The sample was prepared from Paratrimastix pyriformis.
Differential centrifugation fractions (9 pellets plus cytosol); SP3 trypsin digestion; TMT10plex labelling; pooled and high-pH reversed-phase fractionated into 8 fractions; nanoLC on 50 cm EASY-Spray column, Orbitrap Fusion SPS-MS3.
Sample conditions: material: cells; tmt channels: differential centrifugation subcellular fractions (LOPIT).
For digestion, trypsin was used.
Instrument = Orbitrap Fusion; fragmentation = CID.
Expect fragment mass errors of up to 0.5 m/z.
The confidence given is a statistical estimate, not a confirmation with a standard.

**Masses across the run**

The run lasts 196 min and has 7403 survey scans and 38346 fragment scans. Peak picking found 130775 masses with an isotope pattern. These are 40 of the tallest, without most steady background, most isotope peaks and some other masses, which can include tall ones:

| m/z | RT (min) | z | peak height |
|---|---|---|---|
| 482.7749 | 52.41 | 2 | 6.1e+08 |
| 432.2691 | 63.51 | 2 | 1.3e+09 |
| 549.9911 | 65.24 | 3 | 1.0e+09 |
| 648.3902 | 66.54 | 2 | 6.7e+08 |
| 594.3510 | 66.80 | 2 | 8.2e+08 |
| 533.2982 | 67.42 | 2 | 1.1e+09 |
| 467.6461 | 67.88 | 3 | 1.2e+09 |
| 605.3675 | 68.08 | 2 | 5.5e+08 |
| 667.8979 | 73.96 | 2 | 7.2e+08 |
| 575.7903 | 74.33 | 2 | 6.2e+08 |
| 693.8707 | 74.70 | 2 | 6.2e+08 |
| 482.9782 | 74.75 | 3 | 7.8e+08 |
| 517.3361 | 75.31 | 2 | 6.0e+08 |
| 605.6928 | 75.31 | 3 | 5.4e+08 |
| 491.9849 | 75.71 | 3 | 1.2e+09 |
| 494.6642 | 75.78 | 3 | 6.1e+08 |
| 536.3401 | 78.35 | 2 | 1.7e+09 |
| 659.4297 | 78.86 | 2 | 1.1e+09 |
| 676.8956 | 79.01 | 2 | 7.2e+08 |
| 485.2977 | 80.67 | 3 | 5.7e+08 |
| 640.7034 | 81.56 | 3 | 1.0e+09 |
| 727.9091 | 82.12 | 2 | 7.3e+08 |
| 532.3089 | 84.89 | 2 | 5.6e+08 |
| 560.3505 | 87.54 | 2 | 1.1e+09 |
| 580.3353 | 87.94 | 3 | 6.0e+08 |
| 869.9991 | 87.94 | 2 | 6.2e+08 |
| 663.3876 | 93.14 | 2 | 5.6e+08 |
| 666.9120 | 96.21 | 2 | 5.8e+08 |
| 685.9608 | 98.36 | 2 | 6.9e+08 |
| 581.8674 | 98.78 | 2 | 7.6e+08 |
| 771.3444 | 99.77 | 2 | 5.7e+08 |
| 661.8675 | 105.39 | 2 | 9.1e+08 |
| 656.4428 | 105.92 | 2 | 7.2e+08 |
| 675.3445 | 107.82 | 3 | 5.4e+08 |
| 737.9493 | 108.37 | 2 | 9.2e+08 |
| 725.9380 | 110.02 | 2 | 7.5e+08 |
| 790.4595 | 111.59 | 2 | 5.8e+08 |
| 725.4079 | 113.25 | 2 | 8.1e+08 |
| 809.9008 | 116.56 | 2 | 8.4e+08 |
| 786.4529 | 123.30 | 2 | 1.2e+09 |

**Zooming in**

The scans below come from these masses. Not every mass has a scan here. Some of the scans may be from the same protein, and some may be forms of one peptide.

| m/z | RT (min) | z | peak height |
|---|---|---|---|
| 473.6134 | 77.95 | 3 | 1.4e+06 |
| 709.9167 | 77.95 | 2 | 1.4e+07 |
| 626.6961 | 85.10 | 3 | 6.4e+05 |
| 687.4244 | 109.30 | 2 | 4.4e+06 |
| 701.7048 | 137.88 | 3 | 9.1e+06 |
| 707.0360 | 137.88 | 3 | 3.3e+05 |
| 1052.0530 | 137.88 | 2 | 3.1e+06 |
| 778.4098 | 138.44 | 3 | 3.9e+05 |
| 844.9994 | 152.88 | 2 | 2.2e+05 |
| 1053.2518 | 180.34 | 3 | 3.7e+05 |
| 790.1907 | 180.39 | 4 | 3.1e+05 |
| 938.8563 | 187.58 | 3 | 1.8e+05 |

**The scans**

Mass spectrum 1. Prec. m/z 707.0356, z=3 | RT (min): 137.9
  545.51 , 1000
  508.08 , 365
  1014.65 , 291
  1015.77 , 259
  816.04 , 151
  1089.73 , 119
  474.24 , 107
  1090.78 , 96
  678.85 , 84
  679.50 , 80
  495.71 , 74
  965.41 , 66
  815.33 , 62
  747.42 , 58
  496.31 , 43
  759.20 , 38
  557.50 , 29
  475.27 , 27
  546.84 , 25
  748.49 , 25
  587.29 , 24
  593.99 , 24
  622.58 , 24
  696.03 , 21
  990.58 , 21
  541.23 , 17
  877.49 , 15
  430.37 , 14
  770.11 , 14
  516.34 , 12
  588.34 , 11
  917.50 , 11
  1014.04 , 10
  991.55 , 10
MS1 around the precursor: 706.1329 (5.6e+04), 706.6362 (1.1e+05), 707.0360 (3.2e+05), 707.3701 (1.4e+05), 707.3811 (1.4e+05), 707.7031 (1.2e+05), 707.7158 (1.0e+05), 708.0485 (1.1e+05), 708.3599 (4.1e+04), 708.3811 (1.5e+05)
Likeliest peptide: [TMT6plex]-SM[Oxidation]NESVLVPGIC[Carbamidomethyl]LPMAR
ID confidence: 55%
Other possibilities: [TMT6plex]-SMNESVLVPGIC[Carbamidomethyl]LPM[Oxidation]AR (confidence 30%)
Protein: T-complex protein 1 subunit alpha (PAPYR_5916, A0ABQ8UGI0)
Identified fragments under the best match:
- y4, 474.24
- y5, 587.29
- y6, 747.42
- y8, 917.50
- y9, 1014.65
- y9²⁺, 508.08
- y10²⁺, 557.50
- y4 isotope, 475.27
- y5 isotope, 588.34
- y6 isotope, 748.49

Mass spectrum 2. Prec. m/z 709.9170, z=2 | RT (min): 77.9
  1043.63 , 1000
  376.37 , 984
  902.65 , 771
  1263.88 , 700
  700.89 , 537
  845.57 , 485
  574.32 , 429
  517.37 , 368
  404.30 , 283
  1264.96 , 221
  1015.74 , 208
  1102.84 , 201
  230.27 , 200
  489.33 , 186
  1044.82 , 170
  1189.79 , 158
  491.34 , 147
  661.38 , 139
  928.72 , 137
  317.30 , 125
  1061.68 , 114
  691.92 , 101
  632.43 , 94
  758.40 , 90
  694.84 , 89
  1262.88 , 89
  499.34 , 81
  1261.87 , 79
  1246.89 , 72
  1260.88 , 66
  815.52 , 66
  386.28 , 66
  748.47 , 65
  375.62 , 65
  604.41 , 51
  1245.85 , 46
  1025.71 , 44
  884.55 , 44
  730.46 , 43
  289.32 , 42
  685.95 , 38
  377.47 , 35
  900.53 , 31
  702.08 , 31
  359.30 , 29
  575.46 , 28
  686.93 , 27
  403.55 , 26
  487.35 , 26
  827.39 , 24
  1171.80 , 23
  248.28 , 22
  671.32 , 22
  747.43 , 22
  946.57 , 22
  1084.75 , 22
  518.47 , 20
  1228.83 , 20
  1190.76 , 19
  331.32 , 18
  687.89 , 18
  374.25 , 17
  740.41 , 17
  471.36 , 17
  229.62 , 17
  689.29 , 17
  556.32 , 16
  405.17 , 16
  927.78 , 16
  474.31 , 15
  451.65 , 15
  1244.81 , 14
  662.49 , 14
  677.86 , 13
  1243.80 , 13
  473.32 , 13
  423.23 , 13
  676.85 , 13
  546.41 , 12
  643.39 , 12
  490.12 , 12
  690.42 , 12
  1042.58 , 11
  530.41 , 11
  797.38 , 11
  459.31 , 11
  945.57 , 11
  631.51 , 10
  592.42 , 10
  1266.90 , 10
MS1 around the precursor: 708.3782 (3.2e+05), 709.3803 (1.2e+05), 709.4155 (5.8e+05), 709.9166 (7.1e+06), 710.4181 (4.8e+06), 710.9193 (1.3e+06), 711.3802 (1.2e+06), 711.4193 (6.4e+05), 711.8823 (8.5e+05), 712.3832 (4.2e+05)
Likeliest peptide: [TMT6plex]-SSLGPSGLDK[TMT6plex]
ID confidence: 99%
Protein: T-complex protein 1 subunit alpha (PAPYR_5916, A0ABQ8UGI0)
Identified fragments:
- y1, 376.37
- y2, 491.34
- y3, 604.41
- y4, 661.38
- y5, 748.47
- y6, 845.57
- y7, 902.65
- y8, 1015.74
- y9, 1102.84
- b1, 317.30
- b2, 404.30
- b3, 517.37
- b4, 574.32
- b5, 671.32
- b6, 758.40
- b7, 815.52
- b8, 928.72
- b9, 1043.63
- y1-NH3, 359.30
- y7-H2O, 884.55
- y9-H2O, 1084.75
- b2-H2O, 386.28
- b3-H2O, 499.34
- b9-H2O, 1025.71
- a1, 289.32
- a3, 489.33
- a8, 900.53
- precursor-H2O²⁺, 700.89
- y1 isotope, 377.47
- b2 isotope, 405.17
- b3 isotope, 518.47
- b4 isotope, 575.46
- y4 isotope, 662.49
- b9 isotope, 1044.82

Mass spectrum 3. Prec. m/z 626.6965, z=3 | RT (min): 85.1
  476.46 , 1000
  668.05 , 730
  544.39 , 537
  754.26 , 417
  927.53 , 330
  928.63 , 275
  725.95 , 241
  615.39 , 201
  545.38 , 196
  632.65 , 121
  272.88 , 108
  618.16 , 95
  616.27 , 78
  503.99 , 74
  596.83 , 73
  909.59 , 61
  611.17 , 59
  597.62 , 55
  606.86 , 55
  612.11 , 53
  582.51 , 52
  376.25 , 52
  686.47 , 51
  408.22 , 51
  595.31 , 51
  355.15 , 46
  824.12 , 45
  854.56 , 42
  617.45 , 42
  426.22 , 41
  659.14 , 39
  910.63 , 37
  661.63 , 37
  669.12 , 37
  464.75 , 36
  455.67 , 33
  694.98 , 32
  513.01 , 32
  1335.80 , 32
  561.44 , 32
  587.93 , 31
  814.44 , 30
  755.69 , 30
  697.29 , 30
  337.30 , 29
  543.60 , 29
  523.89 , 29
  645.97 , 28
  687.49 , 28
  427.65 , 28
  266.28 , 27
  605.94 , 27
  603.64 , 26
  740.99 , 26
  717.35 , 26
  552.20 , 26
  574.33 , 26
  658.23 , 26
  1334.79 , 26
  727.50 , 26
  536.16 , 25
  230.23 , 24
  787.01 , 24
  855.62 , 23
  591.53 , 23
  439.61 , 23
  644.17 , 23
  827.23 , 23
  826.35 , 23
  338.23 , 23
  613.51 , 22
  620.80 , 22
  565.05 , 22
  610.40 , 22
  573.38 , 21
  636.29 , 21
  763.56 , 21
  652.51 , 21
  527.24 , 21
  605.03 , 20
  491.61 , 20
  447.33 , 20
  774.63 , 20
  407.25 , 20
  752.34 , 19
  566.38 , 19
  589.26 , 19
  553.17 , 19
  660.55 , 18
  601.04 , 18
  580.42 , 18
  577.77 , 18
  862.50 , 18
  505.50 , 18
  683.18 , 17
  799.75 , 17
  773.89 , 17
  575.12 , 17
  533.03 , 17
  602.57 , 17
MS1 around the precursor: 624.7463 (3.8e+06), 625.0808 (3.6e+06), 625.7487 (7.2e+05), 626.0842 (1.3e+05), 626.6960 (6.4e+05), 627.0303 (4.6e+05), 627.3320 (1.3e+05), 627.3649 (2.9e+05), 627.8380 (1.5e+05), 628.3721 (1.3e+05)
Likeliest peptide: [TMT6plex]-APIADETPPAAAPAK[TMT6plex]
ID confidence: 99%
Protein: Calponin-homology (CH) domain-containing protein (PAPYR_6166, A0ABQ8UG26)
Identified fragments:
- y1, 376.25
- y2, 447.33
- y3, 544.39
- y3²⁺, 272.88
- y4, 615.39
- y5, 686.47
- y7, 854.56
- y8²⁺, 476.46
- y10²⁺, 591.53
- y13²⁺, 740.99
- b7, 927.53
- b10²⁺, 596.83
- b11²⁺, 632.65
- b12, 1334.79
- b12²⁺, 668.05
- y3 isotope, 545.38
- y4 isotope, 616.27
- y5 isotope, 687.49
- y7 isotope, 855.62

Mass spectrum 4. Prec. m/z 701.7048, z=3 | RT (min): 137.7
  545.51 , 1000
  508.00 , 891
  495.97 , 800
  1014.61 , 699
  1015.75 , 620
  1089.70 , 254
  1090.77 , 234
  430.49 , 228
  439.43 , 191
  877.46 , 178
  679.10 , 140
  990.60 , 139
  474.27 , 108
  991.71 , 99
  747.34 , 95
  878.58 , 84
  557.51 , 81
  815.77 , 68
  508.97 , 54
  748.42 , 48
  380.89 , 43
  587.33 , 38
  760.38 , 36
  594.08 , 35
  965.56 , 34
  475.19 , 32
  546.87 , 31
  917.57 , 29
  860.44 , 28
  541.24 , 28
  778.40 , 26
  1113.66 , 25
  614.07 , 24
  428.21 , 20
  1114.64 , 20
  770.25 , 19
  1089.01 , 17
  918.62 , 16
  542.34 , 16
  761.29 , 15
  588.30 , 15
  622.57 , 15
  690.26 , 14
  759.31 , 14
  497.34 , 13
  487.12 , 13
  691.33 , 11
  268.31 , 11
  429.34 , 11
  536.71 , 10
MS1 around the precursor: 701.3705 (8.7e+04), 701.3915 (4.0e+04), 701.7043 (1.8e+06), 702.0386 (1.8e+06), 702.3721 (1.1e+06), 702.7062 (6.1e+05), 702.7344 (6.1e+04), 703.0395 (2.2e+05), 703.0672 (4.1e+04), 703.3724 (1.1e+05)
Likeliest peptide: [TMT6plex]-SMNESVLVPGIC[Carbamidomethyl]LPMAR
ID confidence: 99%
Protein: T-complex protein 1 subunit alpha (PAPYR_5916, A0ABQ8UGI0)
Identified fragments:
- y4, 474.27
- y5, 587.33
- y6, 747.34
- y8, 917.57
- y9, 1014.61
- y9²⁺, 508.00
- y10, 1113.66
- y10²⁺, 557.51
- b5, 778.40
- b6, 877.46
- b6²⁺, 439.43
- b7, 990.60
- b7²⁺, 495.97
- b8, 1089.70
- b8²⁺, 545.51
- b9²⁺, 594.08
- b11²⁺, 679.10
- b5-H2O, 760.38
- y4 isotope, 475.19
- y5 isotope, 588.30
- y6 isotope, 748.42
- b5-H2O isotope, 761.29
- b6 isotope, 878.58
- y8 isotope, 918.62
- b7 isotope, 991.71
- y10 isotope, 1114.64

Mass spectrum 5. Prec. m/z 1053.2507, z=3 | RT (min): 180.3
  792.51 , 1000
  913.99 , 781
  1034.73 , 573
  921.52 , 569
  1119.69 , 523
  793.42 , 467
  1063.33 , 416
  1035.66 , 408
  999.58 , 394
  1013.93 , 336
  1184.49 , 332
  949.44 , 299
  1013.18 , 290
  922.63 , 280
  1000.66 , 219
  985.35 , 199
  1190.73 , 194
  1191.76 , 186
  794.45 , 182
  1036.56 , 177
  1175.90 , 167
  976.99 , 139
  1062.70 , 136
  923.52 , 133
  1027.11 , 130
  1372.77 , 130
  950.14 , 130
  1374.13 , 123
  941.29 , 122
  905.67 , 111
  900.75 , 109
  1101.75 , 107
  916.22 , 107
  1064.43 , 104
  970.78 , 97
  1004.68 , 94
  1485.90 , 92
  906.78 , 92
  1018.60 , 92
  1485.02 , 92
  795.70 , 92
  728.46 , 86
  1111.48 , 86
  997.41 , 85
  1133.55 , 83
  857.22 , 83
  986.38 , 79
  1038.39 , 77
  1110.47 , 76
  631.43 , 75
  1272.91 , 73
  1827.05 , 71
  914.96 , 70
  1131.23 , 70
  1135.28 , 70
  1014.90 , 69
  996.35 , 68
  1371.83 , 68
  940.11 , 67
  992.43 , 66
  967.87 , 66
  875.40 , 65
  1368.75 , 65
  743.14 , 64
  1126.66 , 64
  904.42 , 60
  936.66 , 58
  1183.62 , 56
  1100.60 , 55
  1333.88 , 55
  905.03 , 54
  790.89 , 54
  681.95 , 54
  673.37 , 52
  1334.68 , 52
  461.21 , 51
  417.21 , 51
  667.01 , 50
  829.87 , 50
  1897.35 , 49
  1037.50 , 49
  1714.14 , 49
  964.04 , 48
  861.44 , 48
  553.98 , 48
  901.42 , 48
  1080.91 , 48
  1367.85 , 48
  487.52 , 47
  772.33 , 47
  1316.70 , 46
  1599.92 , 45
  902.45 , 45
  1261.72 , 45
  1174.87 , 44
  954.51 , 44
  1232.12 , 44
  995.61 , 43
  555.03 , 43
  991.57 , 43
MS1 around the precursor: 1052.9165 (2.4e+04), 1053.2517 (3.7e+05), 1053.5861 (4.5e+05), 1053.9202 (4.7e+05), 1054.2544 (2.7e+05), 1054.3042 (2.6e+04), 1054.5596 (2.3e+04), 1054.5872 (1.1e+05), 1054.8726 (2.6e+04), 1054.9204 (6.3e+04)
Likeliest peptide: [TMT6plex]-WSGLNLVTGDVINNLAAGVLEPAM[Oxidation]TK[TMT6plex]
ID confidence: 99%
Protein: T-complex protein 1 subunit alpha (PAPYR_5916, A0ABQ8UGI0)
Identified fragments:
- y5, 792.51
- y6, 921.52
- y7, 1034.73
- y8, 1133.55
- y9, 1190.73
- y10, 1261.72
- y10²⁺, 631.43
- y11²⁺, 667.01
- b4, 673.37
- b7, 999.58
- b8, 1100.60
- b12, 1485.02
- b14²⁺, 857.22
- b15²⁺, 913.99
- b16²⁺, 949.44
- b18²⁺, 1013.18
- b19²⁺, 1062.70
- b21²⁺, 1183.62
- b16-H2O²⁺, 940.11
- b21-H2O²⁺, 1174.87
- y5 isotope, 793.42
- y6 isotope, 922.63
- b7 isotope, 1000.66
- y7 isotope, 1035.66
- b12 isotope, 1485.90

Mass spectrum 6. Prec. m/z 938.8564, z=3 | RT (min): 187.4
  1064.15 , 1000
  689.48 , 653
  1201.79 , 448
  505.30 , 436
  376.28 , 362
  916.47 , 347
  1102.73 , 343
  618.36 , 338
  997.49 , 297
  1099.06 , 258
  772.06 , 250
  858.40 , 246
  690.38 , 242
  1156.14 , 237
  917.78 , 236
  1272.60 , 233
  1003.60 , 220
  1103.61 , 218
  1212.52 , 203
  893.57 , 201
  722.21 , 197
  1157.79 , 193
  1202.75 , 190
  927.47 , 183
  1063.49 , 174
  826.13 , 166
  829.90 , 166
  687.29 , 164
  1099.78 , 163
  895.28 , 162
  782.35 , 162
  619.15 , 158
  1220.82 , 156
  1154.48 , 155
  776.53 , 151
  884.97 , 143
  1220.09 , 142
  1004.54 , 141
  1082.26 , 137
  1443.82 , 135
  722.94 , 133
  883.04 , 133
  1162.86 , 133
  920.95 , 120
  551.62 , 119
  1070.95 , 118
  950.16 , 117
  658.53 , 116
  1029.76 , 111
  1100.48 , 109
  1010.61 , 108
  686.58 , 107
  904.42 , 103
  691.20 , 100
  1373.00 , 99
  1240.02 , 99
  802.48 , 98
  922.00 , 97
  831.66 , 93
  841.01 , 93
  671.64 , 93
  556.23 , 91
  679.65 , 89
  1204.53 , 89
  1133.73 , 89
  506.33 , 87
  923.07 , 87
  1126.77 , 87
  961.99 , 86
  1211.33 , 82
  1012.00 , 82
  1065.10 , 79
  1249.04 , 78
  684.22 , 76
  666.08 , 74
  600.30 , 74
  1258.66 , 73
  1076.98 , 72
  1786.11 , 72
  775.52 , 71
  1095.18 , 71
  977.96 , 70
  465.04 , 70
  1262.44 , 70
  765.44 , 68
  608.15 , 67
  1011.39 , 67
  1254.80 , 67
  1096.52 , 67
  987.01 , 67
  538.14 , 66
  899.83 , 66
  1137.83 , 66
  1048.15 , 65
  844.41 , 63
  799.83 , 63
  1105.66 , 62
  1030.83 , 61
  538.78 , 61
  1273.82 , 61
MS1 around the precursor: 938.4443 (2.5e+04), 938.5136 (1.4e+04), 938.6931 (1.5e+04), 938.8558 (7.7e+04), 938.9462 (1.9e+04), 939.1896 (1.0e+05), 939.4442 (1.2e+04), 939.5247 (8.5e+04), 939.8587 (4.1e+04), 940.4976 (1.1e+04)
Likeliest peptide: [TMT6plex]-TLESDEVVVGGGAVDGALNIALEK[TMT6plex]
ID confidence: 99%
Protein: T-complex protein 1 subunit alpha (PAPYR_5916, A0ABQ8UGI0)
Identified fragments:
- y1, 376.28
- y2, 505.30
- y3, 618.36
- y4, 689.48
- y5, 802.48
- y6, 916.47
- y7, 1029.76
- y8, 1100.48
- y9, 1157.79
- y10, 1272.60
- b5, 775.52
- b6, 904.42
- b7, 1003.60
- b8, 1102.73
- b9, 1201.79
- b10, 1258.66
- b12²⁺, 687.29
- b13, 1443.82
- b14²⁺, 772.06
- b15²⁺, 829.90
- b16²⁺, 858.40
- b17, 1786.11
- b17²⁺, 893.57
- b18²⁺, 950.16
- b20²⁺, 1063.49
- b21²⁺, 1099.06
- b23²⁺, 1220.09
- y3-H2O, 600.30
- y10-H2O, 1254.80
- b23-H2O²⁺, 1211.33
- y12²⁺ or b13²⁺, 722.21
- y2 isotope, 506.33
- y4 isotope, 690.38
- b7 isotope, 1004.54
- y7 isotope, 1030.83
- b8 isotope, 1103.61
- b9 isotope, 1202.75

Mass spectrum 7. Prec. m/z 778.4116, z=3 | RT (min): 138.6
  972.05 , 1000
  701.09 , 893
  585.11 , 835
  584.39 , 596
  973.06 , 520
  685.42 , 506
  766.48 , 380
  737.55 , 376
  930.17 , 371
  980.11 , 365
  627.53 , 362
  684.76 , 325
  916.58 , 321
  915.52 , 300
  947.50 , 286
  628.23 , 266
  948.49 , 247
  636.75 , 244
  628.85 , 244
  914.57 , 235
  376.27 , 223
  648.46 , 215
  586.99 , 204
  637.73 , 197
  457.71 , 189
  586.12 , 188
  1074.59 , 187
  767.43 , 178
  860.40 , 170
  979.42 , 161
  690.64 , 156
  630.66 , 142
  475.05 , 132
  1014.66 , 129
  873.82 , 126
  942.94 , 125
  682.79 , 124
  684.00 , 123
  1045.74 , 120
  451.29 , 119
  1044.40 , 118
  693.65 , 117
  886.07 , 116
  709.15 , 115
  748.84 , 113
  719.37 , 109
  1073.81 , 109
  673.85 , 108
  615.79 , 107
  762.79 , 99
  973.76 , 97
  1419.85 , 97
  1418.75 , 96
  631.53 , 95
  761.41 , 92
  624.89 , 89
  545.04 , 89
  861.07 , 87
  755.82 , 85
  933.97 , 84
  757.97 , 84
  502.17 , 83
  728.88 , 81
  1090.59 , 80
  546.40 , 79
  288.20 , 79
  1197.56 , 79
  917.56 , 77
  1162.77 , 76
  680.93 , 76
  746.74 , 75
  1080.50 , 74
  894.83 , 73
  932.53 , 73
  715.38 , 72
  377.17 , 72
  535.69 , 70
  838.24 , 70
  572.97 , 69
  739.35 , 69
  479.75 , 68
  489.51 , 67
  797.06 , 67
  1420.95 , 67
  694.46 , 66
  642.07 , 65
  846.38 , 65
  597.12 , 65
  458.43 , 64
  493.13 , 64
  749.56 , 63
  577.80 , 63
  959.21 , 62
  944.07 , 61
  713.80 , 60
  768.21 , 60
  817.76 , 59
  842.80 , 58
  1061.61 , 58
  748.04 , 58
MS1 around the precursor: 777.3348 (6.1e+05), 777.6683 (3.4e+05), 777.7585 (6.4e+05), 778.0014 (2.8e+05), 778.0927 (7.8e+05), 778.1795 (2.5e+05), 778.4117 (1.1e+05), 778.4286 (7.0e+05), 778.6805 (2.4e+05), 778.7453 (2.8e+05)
Likeliest peptide: [TMT6plex]-MIVDNVGDVTISN[Deamidated]DGATILR
ID confidence: 50%
Protein: T-complex protein 1 subunit alpha (PAPYR_5916, A0ABQ8UGI0), if the peptide is right
Identified fragments:
- y2, 288.20
- y4, 502.17
- y8, 860.40
- y9, 947.50
- y15²⁺, 766.48
- y18²⁺, 930.17
- b12²⁺, 737.55
- b16²⁺, 916.58
- b11-H2O²⁺, 684.76
- b18-H2O²⁺, 1014.66

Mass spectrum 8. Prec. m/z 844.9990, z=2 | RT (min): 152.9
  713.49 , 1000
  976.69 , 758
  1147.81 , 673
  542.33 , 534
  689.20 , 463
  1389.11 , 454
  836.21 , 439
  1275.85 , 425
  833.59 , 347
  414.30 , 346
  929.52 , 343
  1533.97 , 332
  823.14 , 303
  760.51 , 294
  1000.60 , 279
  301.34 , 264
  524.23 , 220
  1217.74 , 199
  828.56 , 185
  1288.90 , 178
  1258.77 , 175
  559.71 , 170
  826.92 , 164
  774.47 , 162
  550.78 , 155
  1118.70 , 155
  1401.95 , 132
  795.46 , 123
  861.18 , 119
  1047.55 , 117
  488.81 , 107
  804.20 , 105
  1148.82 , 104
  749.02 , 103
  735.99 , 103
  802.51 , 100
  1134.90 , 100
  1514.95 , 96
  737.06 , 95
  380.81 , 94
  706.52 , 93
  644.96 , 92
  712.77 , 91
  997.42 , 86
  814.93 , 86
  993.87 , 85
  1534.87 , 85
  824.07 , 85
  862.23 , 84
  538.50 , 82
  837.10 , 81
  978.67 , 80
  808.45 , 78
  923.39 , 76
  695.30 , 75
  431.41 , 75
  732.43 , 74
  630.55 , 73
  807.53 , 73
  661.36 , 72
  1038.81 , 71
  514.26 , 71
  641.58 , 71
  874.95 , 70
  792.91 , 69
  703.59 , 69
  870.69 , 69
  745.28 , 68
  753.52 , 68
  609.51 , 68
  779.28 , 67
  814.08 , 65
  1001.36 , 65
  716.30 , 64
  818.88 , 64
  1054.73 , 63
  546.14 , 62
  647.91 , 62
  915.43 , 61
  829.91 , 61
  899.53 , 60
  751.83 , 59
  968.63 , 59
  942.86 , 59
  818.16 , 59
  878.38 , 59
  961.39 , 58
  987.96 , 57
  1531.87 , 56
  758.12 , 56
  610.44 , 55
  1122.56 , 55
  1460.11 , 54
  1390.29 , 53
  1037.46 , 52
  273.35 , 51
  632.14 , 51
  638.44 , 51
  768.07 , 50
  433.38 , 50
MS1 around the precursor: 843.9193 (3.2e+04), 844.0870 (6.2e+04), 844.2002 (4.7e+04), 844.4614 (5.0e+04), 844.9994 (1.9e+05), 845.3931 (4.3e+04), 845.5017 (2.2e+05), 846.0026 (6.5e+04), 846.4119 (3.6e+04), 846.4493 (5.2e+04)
Likeliest peptide: [TMT6plex]-ALQFATDAAVAILR
ID confidence: 99%
Protein: T-complex protein 1 subunit alpha (PAPYR_5916, A0ABQ8UGI0)
Identified fragments:
- y7, 713.49
- y8, 828.56
- y9, 929.52
- y10, 1000.60
- y11, 1147.81
- y12, 1275.85
- y12²⁺, 638.44
- y13, 1389.11
- b1, 301.34
- b2, 414.30
- b3, 542.33
- b4, 689.20
- b5, 760.51
- b7, 976.69
- b8, 1047.55
- b9, 1118.70
- b10, 1217.74
- b11, 1288.90
- b12, 1401.95
- b13, 1514.95
- y12-NH3, 1258.77
- b3-H2O, 524.23
- a1, 273.35
- a4, 661.36
- a5, 732.43
- a6, 833.59
- precursor-H2O²⁺, 836.21
- y11 isotope, 1148.82
- y13 isotope, 1390.29

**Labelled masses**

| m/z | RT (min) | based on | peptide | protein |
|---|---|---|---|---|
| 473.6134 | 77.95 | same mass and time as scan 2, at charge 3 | [TMT6plex]-SSLGPSGLDK[TMT6plex] | T-complex protein 1 subunit alpha (A0ABQ8UGI0) |
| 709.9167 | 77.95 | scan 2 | [TMT6plex]-SSLGPSGLDK[TMT6plex] | T-complex protein 1 subunit alpha (A0ABQ8UGI0) |
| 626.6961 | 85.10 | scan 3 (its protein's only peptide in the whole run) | [TMT6plex]-APIADETPPAAAPAK[TMT6plex] | Calponin-homology (CH) domain-containing protein (A0ABQ8UG26) (rests on one peptide) |
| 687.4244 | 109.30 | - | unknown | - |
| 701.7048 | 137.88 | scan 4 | [TMT6plex]-SMNESVLVPGIC[Carbamidomethyl]LPMAR | T-complex protein 1 subunit alpha (A0ABQ8UGI0) |
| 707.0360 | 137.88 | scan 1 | [TMT6plex]-SM[Oxidation]NESVLVPGIC[Carbamidomethyl]LPMAR (site uncertain) | T-complex protein 1 subunit alpha (A0ABQ8UGI0) |
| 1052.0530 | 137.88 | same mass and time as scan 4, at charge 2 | [TMT6plex]-SMNESVLVPGIC[Carbamidomethyl]LPMAR | T-complex protein 1 subunit alpha (A0ABQ8UGI0) |
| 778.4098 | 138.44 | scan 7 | [TMT6plex]-MIVDNVGDVTISN[Deamidated]DGATILR (only a guess) | T-complex protein 1 subunit alpha (A0ABQ8UGI0), if the peptide is right |
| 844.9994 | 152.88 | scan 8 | [TMT6plex]-ALQFATDAAVAILR | T-complex protein 1 subunit alpha (A0ABQ8UGI0) |
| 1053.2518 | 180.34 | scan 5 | [TMT6plex]-WSGLNLVTGDVINNLAAGVLEPAM[Oxidation]TK[TMT6plex] | T-complex protein 1 subunit alpha (A0ABQ8UGI0) |
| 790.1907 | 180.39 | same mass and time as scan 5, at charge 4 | [TMT6plex]-WSGLNLVTGDVINNLAAGVLEPAM[Oxidation]TK[TMT6plex] | T-complex protein 1 subunit alpha (A0ABQ8UGI0) |
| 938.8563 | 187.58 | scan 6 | [TMT6plex]-TLESDEVVVGGGAVDGALNIALEK[TMT6plex] | T-complex protein 1 subunit alpha (A0ABQ8UGI0) |

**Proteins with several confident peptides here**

- Scans 1, 2, 4, 5, 6 and 8: 5 peptides of T-complex protein 1 subunit alpha (PAPYR_5916, A0ABQ8UGI0). These scans cover residues 419-428, 591-607, 790-813, 874-899 and 902-915 of its 933 residues. Scan 7 may belong here too.